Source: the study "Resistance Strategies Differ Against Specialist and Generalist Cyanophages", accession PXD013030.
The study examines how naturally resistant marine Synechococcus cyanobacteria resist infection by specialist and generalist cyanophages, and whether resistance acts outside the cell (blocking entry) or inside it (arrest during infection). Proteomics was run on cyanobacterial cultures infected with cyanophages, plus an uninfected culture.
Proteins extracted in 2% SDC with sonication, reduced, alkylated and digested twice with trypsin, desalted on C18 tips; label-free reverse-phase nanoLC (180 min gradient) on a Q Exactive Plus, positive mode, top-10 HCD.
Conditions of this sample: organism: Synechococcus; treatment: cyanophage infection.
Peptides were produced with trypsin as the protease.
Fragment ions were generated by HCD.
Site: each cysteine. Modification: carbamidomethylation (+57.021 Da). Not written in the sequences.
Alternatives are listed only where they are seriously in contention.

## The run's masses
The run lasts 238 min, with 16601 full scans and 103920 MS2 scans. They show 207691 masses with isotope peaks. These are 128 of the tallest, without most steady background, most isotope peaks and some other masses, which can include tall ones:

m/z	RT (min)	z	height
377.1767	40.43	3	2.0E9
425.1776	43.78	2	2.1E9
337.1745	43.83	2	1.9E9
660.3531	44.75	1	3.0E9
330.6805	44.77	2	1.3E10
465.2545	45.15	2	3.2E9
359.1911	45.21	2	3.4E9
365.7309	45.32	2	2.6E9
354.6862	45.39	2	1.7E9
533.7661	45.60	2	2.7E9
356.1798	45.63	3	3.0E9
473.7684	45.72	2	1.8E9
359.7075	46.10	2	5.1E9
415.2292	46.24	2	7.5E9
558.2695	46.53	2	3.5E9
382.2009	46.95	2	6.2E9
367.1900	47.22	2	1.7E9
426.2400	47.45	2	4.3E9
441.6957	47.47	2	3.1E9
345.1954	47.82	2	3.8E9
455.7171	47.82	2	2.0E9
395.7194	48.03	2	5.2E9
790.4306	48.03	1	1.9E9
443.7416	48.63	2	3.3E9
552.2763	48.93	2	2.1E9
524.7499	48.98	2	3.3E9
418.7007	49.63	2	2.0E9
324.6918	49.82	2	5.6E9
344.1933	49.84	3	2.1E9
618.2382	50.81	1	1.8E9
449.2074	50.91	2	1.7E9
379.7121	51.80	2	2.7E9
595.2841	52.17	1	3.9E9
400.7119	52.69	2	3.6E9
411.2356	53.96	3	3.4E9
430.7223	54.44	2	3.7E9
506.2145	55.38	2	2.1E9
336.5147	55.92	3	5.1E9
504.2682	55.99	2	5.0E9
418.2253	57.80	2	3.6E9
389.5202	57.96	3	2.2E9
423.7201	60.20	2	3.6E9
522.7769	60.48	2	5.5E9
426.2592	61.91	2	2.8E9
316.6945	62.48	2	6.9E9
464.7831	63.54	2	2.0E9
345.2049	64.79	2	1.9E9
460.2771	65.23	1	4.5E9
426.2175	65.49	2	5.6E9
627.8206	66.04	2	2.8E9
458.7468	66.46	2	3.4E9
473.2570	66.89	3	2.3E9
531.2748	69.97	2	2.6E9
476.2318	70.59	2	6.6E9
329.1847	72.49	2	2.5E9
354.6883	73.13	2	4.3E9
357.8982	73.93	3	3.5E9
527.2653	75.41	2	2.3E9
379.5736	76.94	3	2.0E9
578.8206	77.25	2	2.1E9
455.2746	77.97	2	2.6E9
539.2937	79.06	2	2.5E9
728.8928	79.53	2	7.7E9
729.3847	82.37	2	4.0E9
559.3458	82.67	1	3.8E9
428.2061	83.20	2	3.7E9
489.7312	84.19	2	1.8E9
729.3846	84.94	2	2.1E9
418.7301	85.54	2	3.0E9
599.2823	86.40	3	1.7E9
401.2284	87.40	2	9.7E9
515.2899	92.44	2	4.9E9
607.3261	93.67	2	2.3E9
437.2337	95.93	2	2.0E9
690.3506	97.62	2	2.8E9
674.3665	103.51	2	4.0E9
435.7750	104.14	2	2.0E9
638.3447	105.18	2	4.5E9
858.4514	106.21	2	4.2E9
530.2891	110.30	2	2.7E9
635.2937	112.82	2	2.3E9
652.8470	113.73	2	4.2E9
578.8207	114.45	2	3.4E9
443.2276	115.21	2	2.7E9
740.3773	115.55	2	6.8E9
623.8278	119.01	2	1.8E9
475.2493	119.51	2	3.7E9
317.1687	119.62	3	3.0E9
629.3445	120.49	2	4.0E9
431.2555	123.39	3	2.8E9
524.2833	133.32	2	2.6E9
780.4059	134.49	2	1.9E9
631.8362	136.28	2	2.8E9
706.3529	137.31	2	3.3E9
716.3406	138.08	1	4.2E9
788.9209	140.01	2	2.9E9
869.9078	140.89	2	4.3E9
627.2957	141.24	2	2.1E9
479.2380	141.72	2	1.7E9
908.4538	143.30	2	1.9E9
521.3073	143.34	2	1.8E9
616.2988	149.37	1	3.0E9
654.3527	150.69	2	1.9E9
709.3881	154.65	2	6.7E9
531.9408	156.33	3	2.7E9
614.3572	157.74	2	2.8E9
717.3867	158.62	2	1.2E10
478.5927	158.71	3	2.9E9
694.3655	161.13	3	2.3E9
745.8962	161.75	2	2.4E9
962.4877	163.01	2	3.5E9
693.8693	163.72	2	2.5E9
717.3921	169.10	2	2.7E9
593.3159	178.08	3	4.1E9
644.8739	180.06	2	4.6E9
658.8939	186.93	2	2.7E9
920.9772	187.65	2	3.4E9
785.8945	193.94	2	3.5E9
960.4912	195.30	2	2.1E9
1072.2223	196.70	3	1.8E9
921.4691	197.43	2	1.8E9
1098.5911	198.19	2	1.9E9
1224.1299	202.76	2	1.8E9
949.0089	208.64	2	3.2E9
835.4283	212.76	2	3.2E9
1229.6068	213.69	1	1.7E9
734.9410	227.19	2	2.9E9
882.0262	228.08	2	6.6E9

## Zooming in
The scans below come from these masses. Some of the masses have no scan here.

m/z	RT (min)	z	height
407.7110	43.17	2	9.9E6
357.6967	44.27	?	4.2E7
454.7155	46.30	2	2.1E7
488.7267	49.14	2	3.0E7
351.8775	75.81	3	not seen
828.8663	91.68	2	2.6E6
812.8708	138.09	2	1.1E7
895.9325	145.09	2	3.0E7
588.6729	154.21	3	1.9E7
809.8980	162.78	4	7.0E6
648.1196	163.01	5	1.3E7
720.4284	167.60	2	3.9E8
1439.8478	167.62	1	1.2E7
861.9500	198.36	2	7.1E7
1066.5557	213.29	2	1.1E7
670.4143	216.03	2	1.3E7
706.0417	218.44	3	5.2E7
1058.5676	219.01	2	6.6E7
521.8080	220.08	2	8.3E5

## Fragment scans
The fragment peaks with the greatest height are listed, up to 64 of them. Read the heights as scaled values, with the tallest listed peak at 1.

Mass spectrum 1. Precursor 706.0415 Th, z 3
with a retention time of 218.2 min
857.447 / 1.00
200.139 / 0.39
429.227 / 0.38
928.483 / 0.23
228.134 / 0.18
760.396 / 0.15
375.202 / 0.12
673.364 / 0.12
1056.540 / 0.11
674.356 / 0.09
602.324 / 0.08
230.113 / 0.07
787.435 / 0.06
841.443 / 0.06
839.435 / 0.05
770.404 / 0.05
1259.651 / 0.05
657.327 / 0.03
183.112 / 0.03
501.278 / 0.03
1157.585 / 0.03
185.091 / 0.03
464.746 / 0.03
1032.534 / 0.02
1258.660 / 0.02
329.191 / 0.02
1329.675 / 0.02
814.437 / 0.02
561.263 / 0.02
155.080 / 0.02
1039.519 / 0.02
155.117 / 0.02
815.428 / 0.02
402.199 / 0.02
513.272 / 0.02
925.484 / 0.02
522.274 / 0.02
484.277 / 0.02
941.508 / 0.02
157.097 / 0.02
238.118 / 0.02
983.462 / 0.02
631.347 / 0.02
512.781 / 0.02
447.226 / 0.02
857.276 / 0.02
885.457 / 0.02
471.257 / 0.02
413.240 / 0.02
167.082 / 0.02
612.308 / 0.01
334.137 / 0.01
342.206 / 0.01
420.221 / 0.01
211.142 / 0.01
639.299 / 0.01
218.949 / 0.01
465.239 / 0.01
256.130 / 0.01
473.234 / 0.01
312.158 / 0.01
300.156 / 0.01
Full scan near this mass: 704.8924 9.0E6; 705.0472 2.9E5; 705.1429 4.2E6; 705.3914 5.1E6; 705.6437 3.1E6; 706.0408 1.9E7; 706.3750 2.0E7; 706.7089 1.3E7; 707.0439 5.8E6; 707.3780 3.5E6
Interpreted peaks: int. GP = 155.080; int. PS-CO = 157.097; int. PS-H2O = 167.082; int. PS = 185.091; a2 = 200.139; b2 = 228.134; int. TQ = 230.113; int. APS-H2O = 238.118; int. APS = 256.130; int. ADL = 300.156; y3 = 329.191; int. FAD = 334.137; b3 = 375.202; int. ATTQ = 402.199; int. ADLL = 413.240; y9-H2O^2+ = 420.221; y9^2+ = 429.227; int. LFAD = 447.226; y10^2+ = 464.746; y5 = 501.278; b5 = 561.263; y6 = 602.324; b6-NH3 = 657.327; y7 = 673.364; b6 = 674.356; y8 = 760.396; b7-NH3 = 770.404; b7 = 787.435; y9-H2O = 839.435; b8-NH3 = 841.443; y9 = 857.447; y10 = 928.483; b9-H2O = 941.508; y11-NH3 = 1039.519; y11 = 1056.540; y12 = 1157.585; b12 = 1259.651; y14 = 1329.675
First choice: NLFADLLATTQAPSATATGPR
Confidence: very strong, 99%

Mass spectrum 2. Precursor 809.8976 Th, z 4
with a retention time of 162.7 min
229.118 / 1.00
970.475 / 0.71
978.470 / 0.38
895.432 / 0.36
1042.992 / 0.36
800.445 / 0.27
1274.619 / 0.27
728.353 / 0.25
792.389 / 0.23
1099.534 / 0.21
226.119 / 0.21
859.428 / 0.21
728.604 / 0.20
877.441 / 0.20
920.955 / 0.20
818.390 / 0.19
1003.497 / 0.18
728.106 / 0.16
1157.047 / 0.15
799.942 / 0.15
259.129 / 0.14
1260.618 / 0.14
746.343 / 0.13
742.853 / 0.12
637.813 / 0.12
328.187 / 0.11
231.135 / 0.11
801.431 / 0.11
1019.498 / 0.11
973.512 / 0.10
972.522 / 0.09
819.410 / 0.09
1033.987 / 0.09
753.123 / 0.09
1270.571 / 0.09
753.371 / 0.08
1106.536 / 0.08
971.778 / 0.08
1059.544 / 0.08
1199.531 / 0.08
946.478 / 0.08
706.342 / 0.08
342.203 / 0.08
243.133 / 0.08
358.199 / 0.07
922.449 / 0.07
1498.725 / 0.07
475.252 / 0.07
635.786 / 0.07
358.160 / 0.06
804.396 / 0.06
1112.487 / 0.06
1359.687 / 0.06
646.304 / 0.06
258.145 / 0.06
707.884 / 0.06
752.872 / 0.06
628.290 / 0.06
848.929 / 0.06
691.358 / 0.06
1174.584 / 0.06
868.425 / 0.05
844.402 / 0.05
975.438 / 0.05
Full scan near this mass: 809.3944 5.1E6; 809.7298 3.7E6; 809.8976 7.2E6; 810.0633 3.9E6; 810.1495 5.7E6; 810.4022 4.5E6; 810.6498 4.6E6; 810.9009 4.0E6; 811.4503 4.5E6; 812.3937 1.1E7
Interpreted peaks: b2 = 229.118; y2-NH3 = 231.135; b3 = 328.187; y12^2+ = 637.813; y13^2+ = 706.342; y26^4+ = 728.106; y26^4+ isotope = 728.353; y26^4+ 2nd isotope = 728.604; y27^4+ = 752.872; y27^4+ isotope = 753.123; y27^4+ 2nd isotope = 753.371; b8-H2O = 804.396; y24^3+ = 895.432; y8 = 922.449; y26^3+ = 970.475; y27^3+ = 1003.497; y9 = 1019.498; y10 = 1106.536; y12 = 1274.619
First choice: VEVPQPDGSRFEEEILHPASPGSVYHMTK
Confidence: strong, 90%

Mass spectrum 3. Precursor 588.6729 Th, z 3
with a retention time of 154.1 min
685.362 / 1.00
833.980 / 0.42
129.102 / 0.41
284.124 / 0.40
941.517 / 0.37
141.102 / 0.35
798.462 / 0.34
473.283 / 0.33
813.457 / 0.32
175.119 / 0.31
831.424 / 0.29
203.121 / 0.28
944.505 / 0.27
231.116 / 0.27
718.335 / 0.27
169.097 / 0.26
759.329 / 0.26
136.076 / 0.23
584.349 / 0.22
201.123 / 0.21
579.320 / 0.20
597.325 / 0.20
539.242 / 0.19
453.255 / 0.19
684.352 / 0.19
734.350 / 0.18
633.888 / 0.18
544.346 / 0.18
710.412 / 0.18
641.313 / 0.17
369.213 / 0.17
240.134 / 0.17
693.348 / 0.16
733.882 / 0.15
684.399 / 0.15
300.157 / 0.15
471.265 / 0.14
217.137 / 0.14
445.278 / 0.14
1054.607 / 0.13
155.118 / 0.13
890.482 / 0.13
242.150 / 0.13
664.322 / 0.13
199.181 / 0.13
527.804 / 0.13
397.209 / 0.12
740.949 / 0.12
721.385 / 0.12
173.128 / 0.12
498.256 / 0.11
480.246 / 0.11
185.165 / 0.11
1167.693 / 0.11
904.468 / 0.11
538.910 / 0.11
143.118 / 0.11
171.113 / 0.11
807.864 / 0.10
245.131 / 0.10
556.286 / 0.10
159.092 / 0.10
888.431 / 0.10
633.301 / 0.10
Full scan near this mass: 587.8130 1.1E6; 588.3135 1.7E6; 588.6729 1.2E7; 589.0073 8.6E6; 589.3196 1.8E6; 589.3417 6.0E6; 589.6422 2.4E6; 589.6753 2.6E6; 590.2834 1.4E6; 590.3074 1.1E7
Interpreted peaks: a2 = 141.102; int. GL-CO = 143.118; b2 = 169.097; int. GL = 171.113; int. TV-CO = 173.128; y1 = 175.119; int. TV = 201.123; int. IQ = 242.150; b3 = 284.124; int. ADL = 300.157; a4 = 369.213; b4 = 397.209; y9^2+ = 471.265; y5 = 473.283; b5-H2O = 480.246; b5 = 498.256; y10^2+ = 527.804; b6-H2O = 579.320; y11^2+ = 584.349; b6 = 597.325; y12^2+ = 633.888; y13^2+ = 684.399; y7 = 685.362; b7 = 710.412; y14^2+ = 740.949; y15^2+ = 798.462; y8 = 813.457; y16^2+ = 833.980; y9 = 941.517; y10 = 1054.607; y11 = 1167.693
First choice: PADLTVLIQKPDAGGLR
Confidence: very strong, 99%

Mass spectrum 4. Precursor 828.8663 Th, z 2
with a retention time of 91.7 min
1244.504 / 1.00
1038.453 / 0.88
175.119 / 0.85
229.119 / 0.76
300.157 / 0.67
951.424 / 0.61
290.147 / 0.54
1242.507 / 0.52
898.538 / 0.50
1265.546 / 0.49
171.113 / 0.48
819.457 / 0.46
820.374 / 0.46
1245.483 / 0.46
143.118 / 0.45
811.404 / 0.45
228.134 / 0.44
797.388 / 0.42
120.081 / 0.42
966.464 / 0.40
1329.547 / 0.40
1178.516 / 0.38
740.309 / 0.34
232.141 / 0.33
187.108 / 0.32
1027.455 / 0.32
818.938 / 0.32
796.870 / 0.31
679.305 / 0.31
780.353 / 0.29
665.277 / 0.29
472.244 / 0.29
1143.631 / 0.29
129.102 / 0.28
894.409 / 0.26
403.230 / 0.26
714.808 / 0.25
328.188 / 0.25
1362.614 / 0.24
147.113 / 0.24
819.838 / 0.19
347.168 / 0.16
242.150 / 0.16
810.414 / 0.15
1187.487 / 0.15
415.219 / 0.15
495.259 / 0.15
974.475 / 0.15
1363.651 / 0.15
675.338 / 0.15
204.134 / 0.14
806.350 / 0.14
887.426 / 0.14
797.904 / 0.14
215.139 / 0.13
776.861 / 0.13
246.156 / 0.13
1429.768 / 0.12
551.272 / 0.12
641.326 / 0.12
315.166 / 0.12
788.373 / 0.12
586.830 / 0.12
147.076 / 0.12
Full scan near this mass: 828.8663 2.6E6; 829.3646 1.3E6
Interpreted peaks: y1 = 175.119; b2 = 229.119; y2 = 290.147; b3 = 328.188; y3 = 403.230; b4 = 415.219; b5 = 472.244; y12^2+ = 665.277; y5 = 679.305; y13^2+ = 714.808; y6 = 780.353; precursor-CH4SO^2+ = 796.870; y8-CH4SO = 887.426; y7 = 894.409; y8 = 951.424; y9 = 1038.453; y11-CH4SO = 1178.516; y11 = 1242.507; y12-CH4SO = 1265.546; y12 = 1329.547
First choice: LDVSGM(+15.99)SGNTM(+15.99)EIDR
Confidence: very strong, 99%

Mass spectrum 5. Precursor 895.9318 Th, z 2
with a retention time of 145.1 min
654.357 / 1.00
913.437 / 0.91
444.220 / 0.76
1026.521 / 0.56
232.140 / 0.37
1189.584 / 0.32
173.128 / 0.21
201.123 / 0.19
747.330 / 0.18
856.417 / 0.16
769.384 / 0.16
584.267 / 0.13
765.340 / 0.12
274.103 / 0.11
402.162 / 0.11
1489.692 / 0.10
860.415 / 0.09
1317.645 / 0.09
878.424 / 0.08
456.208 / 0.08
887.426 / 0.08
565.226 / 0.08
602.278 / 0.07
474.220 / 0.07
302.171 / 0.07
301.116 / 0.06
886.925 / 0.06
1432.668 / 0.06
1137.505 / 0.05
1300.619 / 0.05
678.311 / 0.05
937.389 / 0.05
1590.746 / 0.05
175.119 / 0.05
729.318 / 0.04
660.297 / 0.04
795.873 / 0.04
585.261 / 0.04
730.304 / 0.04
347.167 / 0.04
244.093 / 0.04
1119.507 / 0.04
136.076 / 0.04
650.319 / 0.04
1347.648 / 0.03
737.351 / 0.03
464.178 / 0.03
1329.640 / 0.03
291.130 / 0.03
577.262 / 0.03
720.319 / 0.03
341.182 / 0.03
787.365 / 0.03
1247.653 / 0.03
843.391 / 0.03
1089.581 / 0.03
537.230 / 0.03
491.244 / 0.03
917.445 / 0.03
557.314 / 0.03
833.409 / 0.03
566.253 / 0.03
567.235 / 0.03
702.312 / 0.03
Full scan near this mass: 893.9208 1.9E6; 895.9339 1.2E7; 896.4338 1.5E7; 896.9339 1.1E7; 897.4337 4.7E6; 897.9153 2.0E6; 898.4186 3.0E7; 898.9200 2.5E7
Interpreted peaks: immonium Y = 136.076; a2 = 173.128; y1 = 175.119; b2 = 201.123; y2 = 232.140; int. DQ = 244.093; int. TGD = 274.103; int. GDQ = 301.116; b3 = 302.171; b4-H2O = 341.182; y3 = 347.167; int. TGDQ = 402.162; y4 = 444.220; b5-H2O = 456.208; int. GDQY = 464.178; b5 = 474.220; b6-H2O = 584.267; b6 = 602.278; y12-H2O^2+ = 650.319; y6 = 654.357; a7 = 737.351; b7-H2O = 747.330; b7 = 765.340; y7 = 769.384; y15-NH3^2+ = 787.365; y15^2+ = 795.873; y8 = 856.417; b8-H2O = 860.415; b8 = 878.424; precursor-H2O^2+ = 886.925; precursor-NH3^2+ = 887.426; y9 = 913.437; y10 = 1026.521; b11 = 1137.505; y11 = 1189.584; y12-NH3 = 1300.619; y12 = 1317.645; b13-H2O = 1329.640; b13 = 1347.648; y13 = 1432.668; y14 = 1489.692; y15 = 1590.746
First choice: SLTGDQYLGSDPLPDGR
Confidence: very strong, 99%

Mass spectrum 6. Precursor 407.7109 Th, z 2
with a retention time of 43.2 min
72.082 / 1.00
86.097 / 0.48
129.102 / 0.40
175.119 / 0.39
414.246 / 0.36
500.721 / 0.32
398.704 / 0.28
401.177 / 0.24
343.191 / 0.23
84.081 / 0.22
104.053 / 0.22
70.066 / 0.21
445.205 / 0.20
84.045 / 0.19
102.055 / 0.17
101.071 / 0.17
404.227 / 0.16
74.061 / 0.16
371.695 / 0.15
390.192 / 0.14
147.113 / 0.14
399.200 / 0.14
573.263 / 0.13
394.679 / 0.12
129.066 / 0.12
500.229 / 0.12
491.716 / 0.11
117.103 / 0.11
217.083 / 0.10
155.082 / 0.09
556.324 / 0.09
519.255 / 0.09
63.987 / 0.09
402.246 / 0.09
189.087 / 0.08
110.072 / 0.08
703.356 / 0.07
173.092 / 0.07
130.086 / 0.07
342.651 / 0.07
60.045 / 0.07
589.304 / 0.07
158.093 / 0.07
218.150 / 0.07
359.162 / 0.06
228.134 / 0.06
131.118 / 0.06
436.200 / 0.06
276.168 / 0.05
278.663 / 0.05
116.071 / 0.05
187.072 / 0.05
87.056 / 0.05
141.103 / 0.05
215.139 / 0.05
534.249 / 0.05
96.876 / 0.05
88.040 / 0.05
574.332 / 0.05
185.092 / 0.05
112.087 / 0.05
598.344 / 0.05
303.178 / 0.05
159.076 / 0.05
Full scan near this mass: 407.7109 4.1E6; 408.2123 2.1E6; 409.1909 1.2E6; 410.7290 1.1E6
Interpreted peaks: immonium P = 70.066; immonium E-H2O = 84.045; immonium D = 88.040; a1 = 102.055; immonium R-NH3 = 112.087; y1-NH3 = 158.093; y1 = 175.119; y6^2+ = 343.191; precursor-H2O^2+ = 398.704; precursor-NH3^2+ = 399.200; b3 = 401.177; y4 = 414.246
First choice: ERDPAAR
Confidence: strong, 85%

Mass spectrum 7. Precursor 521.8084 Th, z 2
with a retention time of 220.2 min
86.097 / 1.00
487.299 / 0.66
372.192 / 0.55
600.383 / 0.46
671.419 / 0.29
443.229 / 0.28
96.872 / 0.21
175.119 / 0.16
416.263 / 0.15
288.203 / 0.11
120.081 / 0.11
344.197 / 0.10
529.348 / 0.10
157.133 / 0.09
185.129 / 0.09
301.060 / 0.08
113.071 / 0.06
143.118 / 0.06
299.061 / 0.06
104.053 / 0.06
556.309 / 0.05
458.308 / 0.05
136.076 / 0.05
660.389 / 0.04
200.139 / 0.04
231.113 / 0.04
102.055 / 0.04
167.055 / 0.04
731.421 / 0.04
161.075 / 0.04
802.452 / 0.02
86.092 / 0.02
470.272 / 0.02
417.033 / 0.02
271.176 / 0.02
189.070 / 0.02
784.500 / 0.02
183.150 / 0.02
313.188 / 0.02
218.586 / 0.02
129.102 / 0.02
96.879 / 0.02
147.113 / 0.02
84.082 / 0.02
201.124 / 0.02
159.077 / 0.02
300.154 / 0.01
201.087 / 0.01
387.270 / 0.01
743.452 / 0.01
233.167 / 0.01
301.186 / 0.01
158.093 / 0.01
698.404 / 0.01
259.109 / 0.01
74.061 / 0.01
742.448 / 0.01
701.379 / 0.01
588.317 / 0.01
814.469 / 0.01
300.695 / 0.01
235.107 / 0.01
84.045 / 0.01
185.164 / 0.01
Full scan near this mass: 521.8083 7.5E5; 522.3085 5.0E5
Interpreted peaks: a1 = 84.045; immonium L/I = 86.097; immonium F = 120.081; int. LA-CO = 157.133; y1-NH3 = 158.093; y1 = 175.119; int. LA = 185.129; a2 = 231.113; b2 = 259.109; y2-NH3 = 271.176; y2 = 288.203; y5^2+ = 300.695; int. LAQ = 313.188; a3 = 344.197; b3 = 372.192; y3 = 416.263; b4 = 443.229; y4-NH3 = 470.272; y4 = 487.299; b5 = 556.309; y5 = 600.383; y6 = 671.419; y7 = 784.500
First choice: (-17.03)-QFLALAQLR
Confidence: very strong, 99%
Probable second peptide in the scan: GMEAEELAAMAAVLR/3 at m/z 521.26, with b2 = 189.070; y3 = 387.270; y4 = 458.308; y5 = 529.348; y6 = 660.389; y7 = 731.421

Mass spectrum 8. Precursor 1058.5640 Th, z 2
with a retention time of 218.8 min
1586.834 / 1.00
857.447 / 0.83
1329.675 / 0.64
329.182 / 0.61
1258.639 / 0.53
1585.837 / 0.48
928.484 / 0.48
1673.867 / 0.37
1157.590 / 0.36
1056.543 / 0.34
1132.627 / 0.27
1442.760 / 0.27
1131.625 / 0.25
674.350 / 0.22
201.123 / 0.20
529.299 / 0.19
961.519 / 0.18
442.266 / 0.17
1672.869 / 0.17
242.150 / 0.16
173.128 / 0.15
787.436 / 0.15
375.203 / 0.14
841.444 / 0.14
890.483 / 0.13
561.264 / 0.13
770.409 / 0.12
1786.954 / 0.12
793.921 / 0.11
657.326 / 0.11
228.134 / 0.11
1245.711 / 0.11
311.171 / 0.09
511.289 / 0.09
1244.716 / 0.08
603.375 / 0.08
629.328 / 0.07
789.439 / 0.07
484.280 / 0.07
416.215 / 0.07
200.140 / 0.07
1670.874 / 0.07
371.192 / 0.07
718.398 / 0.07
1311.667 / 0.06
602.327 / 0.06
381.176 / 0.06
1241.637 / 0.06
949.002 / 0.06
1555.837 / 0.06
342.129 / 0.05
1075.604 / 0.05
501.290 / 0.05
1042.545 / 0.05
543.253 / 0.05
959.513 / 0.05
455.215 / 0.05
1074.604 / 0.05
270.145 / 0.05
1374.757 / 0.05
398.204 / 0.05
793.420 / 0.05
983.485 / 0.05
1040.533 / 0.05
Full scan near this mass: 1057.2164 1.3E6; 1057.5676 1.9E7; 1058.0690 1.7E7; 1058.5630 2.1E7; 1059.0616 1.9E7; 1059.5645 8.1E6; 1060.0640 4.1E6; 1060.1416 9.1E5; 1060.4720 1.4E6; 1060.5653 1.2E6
The same neutral mass as scan 1, at another charge. Shared peaks include that scan's b6, b7, y6, y9, y10, y11, y12 and y14.
Interpreted peaks: a2 = 200.140; b2 = 228.134; b3 = 375.203; int. TQAP = 398.204; b5-H2O = 543.253; b5 = 561.264; y6 = 602.327; b6-NH3 = 657.326; b6 = 674.350; b7-NH3 = 770.409; b7 = 787.436; b8-NH3 = 841.444; y9 = 857.447; y10 = 928.484; b9 = 959.513; y11 = 1056.543; y12 = 1157.590; y13 = 1258.639; y14-H2O = 1311.667; y14 = 1329.675; y15 = 1442.760; y16 = 1555.837; y17 = 1670.874
First choice: NLFADLLATTQAPSATATGPR
Confidence: strong, 90%
Probable second peptide in the scan: SLQLSPDELGLATADLETLK/2 at m/z 1057.57, with b2 = 201.123; b3 = 329.182; b4 = 442.266; b5 = 529.299; y5 = 603.375; y6 = 718.398; y7 = 789.439; y8 = 890.483; y9 = 961.519; y10 = 1074.604; y11 = 1131.625; y12 = 1244.716; y15 = 1585.837; y16 = 1672.869

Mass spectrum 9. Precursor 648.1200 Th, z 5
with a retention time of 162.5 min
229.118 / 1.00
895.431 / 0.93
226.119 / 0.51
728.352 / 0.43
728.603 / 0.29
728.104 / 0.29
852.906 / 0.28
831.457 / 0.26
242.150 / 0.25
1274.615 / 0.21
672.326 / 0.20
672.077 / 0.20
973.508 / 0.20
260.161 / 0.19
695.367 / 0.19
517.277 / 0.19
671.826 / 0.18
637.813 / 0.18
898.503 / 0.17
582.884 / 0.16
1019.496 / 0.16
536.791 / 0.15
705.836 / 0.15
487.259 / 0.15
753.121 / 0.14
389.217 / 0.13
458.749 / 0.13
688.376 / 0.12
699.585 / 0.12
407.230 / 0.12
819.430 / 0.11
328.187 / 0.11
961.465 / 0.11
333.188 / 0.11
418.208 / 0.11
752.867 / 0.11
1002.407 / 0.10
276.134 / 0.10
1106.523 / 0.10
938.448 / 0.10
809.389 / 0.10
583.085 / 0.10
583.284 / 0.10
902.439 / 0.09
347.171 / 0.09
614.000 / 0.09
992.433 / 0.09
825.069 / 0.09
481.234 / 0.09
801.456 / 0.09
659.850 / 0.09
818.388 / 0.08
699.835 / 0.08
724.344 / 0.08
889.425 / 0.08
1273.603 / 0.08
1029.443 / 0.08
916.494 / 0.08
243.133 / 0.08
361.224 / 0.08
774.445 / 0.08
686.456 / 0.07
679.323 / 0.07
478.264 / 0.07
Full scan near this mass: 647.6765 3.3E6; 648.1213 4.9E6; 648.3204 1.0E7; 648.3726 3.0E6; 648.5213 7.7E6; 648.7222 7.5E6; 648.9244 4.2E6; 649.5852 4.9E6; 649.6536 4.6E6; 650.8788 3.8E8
The same neutral mass as scan 2, in a different charge state and at about the same time. Recurring here: scan 2's b2, b3, y9, y10, y12, y12^2+ and y24^3+.
Interpreted peaks: b2 = 229.118; b3 = 328.187; b4-H2O = 407.230; y12^2+ = 637.813; y5 = 679.323; y15^2+ = 819.430; y24^3+ = 895.431; y9 = 1019.496; y10 = 1106.523; y12 = 1274.615
First choice: VEVPQPDGSRFEEEILHPASPGSVYHMTK
Confidence: strong, 90%

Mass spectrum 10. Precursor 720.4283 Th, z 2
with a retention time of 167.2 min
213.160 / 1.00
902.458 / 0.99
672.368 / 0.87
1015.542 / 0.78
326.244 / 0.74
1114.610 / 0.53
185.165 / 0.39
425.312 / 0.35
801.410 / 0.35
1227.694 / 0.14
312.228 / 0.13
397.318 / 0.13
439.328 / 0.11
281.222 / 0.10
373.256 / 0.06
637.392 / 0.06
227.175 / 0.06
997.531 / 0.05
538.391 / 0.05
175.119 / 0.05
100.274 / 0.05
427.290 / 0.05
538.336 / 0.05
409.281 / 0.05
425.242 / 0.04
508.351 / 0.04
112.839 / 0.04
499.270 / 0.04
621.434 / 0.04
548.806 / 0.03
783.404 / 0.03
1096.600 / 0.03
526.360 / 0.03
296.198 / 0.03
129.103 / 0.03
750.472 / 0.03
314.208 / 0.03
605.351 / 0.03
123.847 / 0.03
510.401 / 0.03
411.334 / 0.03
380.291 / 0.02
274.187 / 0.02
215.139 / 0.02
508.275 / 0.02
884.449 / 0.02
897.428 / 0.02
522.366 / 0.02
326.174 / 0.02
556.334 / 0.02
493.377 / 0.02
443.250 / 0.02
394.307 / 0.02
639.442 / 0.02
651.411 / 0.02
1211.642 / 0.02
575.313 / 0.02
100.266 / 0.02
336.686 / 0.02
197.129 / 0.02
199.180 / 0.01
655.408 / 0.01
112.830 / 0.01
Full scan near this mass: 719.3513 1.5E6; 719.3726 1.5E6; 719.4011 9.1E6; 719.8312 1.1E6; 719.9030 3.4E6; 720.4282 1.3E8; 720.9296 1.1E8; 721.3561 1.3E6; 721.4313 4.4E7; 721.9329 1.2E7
Interpreted peaks: y1 = 175.119; a2 = 185.165; int. LT-H2O = 197.129; int. LI-CO = 199.180; b2 = 213.160; int. LT = 215.139; int. LI = 227.175; y2 = 274.187; int. VLT-H2O = 296.198; int. VLT = 314.208; b3 = 326.244; y6^2+ = 336.686; y3 = 373.256; a4 = 397.318; b4 = 425.312; int. IVLT = 427.290; int. LIVL = 439.328; int. VLTE = 443.250; y9-H2O^2+ = 499.270; y9^2+ = 508.275; a5 = 510.401; b5 = 538.391; y10-H2O^2+ = 548.806; y5 = 575.313; y11-H2O^2+ = 605.351; b6-H2O = 621.434; b6 = 639.442; y6 = 672.368; b7-H2O = 750.472; y7-H2O = 783.404; y7 = 801.410; y8-H2O = 884.449; y8 = 902.458; y9-H2O = 997.531; y9 = 1015.542; y10-H2O = 1096.600; y10 = 1114.610; y11 = 1227.694
First choice: VLIVLTEPSDVVR
Confidence: very strong, 99%

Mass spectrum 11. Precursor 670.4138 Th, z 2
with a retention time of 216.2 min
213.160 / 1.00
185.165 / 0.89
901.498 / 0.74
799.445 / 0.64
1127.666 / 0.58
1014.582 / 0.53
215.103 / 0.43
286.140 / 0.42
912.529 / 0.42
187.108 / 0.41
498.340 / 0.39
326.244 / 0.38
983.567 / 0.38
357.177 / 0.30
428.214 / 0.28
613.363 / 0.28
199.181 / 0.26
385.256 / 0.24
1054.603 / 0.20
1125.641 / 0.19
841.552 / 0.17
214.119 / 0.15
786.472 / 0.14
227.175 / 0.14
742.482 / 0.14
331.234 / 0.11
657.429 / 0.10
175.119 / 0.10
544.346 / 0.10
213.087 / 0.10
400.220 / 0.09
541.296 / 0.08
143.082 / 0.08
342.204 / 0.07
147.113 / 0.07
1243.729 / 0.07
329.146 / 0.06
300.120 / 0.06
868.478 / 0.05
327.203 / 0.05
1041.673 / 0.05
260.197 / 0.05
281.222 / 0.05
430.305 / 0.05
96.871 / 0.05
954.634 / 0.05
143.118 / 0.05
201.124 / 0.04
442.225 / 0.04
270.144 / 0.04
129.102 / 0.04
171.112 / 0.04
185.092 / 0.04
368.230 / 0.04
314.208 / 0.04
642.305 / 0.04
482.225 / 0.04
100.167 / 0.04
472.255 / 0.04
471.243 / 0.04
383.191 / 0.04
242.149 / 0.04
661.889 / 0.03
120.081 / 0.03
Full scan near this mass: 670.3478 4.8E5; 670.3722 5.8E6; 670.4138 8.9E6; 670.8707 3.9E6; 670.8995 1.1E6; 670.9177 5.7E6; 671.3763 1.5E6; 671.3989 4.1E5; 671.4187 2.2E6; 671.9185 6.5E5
Interpreted peaks: y1-H2O = 129.102; int. VA-CO = 143.118; y1 = 147.113; int. VA = 171.112; a2 = 185.165; int. LL-CO = 199.181; b2 = 213.160; int. NV = 214.119; int. LL = 227.175; y2 = 260.197; y3-NH3 = 314.208; b3 = 326.244; int. LNV = 327.203; y3 = 331.234; int. LLD = 342.204; y4 = 430.305; int. LLDE = 471.243; y5 = 544.346; y6 = 657.429; y7 = 786.472; y8 = 901.498; y9 = 1014.582; y10 = 1127.666
First choice: LVLLDELNVALK
Confidence: very strong, 99%
Probable second peptide in the scan: DVAAALWDLPLR/2 at m/z 670.37, with y1 = 175.119; b2 = 215.103; b3 = 286.140; b4 = 357.177; y3 = 385.256; b5 = 428.214; y4 = 498.340; b6 = 541.296; y5 = 613.363; y6 = 799.445; y7 = 912.529; y8 = 983.567; y9 = 1054.603; y10 = 1125.641

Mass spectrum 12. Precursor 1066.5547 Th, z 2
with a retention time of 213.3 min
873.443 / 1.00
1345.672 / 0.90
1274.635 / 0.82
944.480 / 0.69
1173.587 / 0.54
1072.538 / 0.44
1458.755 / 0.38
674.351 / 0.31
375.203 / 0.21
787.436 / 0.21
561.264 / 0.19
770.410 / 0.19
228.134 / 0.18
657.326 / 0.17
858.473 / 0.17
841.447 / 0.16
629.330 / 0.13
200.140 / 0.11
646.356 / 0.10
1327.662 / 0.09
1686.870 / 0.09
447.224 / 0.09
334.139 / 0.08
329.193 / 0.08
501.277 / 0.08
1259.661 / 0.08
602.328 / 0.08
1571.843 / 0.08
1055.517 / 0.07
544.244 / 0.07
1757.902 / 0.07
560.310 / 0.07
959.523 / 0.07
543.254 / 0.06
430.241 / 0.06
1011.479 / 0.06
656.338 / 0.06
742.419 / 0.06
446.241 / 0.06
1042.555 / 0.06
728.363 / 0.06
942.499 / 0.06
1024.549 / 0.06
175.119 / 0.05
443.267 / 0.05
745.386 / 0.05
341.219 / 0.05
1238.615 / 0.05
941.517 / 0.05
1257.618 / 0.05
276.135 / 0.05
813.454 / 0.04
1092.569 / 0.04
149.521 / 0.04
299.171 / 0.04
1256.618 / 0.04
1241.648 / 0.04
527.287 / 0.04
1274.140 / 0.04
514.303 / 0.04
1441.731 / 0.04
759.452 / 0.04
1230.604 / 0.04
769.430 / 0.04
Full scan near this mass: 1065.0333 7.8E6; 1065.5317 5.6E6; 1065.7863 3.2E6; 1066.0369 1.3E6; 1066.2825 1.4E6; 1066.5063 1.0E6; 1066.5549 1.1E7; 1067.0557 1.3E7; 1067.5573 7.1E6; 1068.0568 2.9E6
Against scan 8, the neutral mass is about 15.98 Da heavier. Recurring here: scan 8's b2, b3, b5, b6, b7, b9 and y6. Moved by the same mass: scan 8's y9 to 873.443, y10 to 944.480, y11 to 1072.538, y12 to 1173.587, y13 to 1274.635.
Interpreted peaks: y1 = 175.119; a2 = 200.140; b2 = 228.134; y3 = 329.193; int. FAD = 334.139; b3 = 375.203; y4 = 430.241; b4 = 446.241; int. LFAD = 447.224; y5 = 501.277; b5-H2O = 543.254; b5-NH3 = 544.244; b5 = 561.264; y6 = 602.328; a6 = 646.356; b6-H2O = 656.338; b6-NH3 = 657.326; b6 = 674.351; b7-H2O = 769.430; b7-NH3 = 770.410; b7 = 787.436; b8-NH3 = 841.447; b8 = 858.473; y9 = 873.443; b9-H2O = 941.517; b9-NH3 = 942.499; y10 = 944.480; b9 = 959.523; b10-H2O = 1042.555; y11-NH3 = 1055.517; y11 = 1072.538; y12 = 1173.587; b12-H2O = 1241.648; y13-H2O = 1256.618; y13-NH3 = 1257.618; b12 = 1259.661; y13 = 1274.635; y14-H2O = 1327.662; y14 = 1345.672; b14-H2O = 1441.731; y15 = 1458.755; y16 = 1571.843; y17 = 1686.870; y18 = 1757.902
First choice: NLFADLLATTQAP(+15.99)SATATGPR
Confidence: moderate, 65%

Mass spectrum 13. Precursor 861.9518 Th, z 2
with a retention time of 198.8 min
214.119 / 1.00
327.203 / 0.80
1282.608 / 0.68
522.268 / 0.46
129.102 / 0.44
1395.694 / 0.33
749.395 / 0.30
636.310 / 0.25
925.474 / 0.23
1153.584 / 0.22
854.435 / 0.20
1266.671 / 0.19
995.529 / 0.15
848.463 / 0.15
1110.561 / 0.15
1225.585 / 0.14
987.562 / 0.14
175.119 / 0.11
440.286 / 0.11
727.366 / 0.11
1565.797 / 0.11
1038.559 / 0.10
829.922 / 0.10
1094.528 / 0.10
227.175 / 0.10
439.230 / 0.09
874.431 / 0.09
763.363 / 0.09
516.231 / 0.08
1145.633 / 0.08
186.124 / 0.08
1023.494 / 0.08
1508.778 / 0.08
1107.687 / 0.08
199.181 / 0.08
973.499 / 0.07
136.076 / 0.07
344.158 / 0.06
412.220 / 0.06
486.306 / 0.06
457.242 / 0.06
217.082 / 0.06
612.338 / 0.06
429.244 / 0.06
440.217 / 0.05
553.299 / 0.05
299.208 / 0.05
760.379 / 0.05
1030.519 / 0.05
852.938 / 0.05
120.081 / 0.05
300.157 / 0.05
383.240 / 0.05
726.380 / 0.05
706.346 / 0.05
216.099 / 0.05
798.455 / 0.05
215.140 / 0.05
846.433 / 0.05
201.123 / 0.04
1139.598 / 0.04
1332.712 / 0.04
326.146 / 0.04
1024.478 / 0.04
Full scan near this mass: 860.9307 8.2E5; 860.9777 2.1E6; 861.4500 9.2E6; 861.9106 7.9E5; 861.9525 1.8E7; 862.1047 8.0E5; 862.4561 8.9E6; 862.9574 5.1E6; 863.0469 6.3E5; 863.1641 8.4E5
Interpreted peaks: y1-H2O = 129.102; b4-H2O = 326.146; b4 = 344.158; y3 = 383.240; a5 = 429.244; b5-H2O = 439.230; b5-NH3 = 440.217; b5 = 457.242; b6-NH3 = 553.299; y6 = 726.380; y8 = 854.435; y9 = 925.474; y10 = 1038.559; y11 = 1153.584; y12 = 1266.671
First choice: AGNTLLDIAGAVEDHVK
Confidence: strong, 90%

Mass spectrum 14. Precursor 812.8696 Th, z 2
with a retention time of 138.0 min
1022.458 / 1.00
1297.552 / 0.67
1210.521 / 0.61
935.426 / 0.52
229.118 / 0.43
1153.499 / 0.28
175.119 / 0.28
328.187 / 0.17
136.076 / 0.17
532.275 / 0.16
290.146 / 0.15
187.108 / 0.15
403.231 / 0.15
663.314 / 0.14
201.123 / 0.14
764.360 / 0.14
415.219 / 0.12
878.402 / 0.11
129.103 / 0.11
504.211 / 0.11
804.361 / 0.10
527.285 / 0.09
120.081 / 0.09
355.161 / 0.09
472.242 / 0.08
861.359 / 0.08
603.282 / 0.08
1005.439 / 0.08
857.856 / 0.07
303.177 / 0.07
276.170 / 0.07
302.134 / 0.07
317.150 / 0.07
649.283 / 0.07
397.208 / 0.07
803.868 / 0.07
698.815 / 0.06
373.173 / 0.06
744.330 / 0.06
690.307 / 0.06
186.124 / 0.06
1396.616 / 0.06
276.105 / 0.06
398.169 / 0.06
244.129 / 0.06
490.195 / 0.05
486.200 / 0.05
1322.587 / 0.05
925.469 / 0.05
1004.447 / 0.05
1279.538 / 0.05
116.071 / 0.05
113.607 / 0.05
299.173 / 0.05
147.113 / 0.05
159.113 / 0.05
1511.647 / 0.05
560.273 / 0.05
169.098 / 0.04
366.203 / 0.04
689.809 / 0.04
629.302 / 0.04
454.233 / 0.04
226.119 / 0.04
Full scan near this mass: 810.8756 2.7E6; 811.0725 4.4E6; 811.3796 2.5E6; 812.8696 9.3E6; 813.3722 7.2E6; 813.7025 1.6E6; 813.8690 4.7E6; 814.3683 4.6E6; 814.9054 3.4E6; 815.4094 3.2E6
Compared with scan 4, this peptide measures about 31.99 Da lighter. Shared peaks include scan 4's b2, b3, b4, b5, y1, y2 and y3. Moved by the same mass, divided by the ion's charge: scan 4's y11 to 1210.521, y12 to 1297.552, y12^2+ to 649.283, y13^2+ to 698.815.
Interpreted peaks: int. VS-CO = 159.113; int. VS-H2O = 169.098; y1 = 175.119; int. VS = 187.108; a2 = 201.123; int. VSG-H2O = 226.119; b2 = 229.118; int. VSG = 244.129; y2 = 290.146; int. DVS = 302.134; b3 = 328.187; b4-H2O = 397.208; y3 = 403.231; b4 = 415.219; b5-H2O = 454.233; b5 = 472.242; y4 = 532.275; b6 = 603.282; y12^2+ = 649.283; y5 = 663.314; y13-H2O^2+ = 689.809; b7 = 690.307; y13^2+ = 698.815; y6 = 764.360; precursor-H2O^2+ = 803.868; precursor-NH3^2+ = 804.361; y7 = 878.402; y8 = 935.426; y9-H2O = 1004.447; y9-NH3 = 1005.439; y9 = 1022.458; y10 = 1153.499; y11 = 1210.521; y12-H2O = 1279.538; y12 = 1297.552; y13 = 1396.616; y14 = 1511.647
First choice: LDVSGMSGNTMEIDR
Confidence: very strong, 99%

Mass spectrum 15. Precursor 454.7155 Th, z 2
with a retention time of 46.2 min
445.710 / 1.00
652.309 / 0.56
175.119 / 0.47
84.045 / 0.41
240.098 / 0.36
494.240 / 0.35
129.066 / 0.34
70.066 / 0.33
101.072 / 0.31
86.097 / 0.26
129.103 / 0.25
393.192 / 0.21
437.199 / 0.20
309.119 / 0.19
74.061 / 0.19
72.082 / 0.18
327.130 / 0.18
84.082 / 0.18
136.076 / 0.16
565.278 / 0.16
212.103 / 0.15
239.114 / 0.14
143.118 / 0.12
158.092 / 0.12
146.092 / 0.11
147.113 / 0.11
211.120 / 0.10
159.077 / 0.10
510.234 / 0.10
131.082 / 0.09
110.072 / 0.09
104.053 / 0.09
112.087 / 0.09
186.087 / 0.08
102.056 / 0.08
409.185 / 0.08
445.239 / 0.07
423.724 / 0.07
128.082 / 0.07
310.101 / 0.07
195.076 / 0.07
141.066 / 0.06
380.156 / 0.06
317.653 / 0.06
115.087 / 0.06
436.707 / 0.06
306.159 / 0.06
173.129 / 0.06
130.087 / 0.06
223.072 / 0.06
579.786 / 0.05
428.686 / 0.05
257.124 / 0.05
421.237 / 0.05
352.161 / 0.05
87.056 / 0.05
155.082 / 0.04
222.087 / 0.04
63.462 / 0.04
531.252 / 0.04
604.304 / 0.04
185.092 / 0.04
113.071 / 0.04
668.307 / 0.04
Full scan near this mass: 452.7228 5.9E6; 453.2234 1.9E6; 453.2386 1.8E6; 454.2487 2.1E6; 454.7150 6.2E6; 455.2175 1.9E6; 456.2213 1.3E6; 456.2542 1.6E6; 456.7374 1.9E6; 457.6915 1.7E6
Interpreted peaks: immonium T = 74.061; immonium Q-NH3 = 84.045; a1 = 101.072; immonium M = 104.053; immonium R-NH3 = 112.087; int. SA-CO = 131.082; int. SA-H2O = 141.066; y1-NH3 = 158.092; int. SA = 159.077; y1 = 175.119; b2-H2O = 239.114; b2-NH3 = 240.098; b2 = 257.124; y2 = 306.159; y6-H2O^2+ = 317.653; b3-NH3 = 327.130; y3 = 393.192; precursor-H2O^2+ = 445.710; y4 = 494.240; y5 = 565.278; y6 = 652.309
First choice: QQSATSMR
Confidence: very strong, 99%

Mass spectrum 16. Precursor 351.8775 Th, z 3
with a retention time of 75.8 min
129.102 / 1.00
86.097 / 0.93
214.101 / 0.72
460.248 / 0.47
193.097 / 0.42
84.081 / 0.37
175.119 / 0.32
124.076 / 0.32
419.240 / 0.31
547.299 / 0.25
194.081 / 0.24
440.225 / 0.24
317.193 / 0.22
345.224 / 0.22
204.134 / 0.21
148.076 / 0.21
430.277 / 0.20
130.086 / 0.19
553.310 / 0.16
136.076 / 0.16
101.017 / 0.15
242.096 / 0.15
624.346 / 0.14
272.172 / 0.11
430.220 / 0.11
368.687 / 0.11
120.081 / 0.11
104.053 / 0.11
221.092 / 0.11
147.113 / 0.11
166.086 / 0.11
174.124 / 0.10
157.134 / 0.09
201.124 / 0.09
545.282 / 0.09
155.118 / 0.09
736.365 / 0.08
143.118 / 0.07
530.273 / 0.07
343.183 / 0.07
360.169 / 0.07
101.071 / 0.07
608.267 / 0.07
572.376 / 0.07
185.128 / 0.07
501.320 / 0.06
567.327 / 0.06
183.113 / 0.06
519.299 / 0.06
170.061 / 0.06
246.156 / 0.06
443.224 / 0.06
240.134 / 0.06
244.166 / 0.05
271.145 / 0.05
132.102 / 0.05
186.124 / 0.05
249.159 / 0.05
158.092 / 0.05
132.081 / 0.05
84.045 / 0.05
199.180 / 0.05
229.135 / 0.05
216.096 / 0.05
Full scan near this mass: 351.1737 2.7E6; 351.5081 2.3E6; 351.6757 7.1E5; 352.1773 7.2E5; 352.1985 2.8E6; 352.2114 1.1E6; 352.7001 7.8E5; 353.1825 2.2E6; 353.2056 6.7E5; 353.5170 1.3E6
Interpreted peaks: immonium L/I = 86.097; y1-NH3 = 158.092; y1 = 175.119; y2 = 246.156; y3 = 317.193; y4 = 430.277; b4 = 440.225; b5 = 553.310; b6 = 624.346
First choice: RPADLALAAR
Confidence: very strong, 99%

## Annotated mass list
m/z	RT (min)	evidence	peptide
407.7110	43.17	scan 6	ERDPAAR
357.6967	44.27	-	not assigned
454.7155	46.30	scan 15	QQSATSMR
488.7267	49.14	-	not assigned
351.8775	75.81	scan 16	RPADLALAAR
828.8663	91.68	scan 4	LDVSGM(+15.99)SGNTM(+15.99)EIDR
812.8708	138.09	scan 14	LDVSGMSGNTMEIDR
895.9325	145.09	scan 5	SLTGDQYLGSDPLPDGR
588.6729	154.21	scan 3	PADLTVLIQKPDAGGLR
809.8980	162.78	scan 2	VEVPQPDGSRFEEEILHPASPGSVYHMTK
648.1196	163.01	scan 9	VEVPQPDGSRFEEEILHPASPGSVYHMTK
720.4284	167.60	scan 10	VLIVLTEPSDVVR
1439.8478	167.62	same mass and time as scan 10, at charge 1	VLIVLTEPSDVVR
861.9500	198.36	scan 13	AGNTLLDIAGAVEDHVK
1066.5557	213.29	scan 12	NLFADLLATTQAP(+15.99)SATATGPR (uncertain)
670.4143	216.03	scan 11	LVLLDELNVALK
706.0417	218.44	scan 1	NLFADLLATTQAPSATATGPR
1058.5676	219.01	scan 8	NLFADLLATTQAPSATATGPR
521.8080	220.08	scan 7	(-17.03)-QFLALAQLR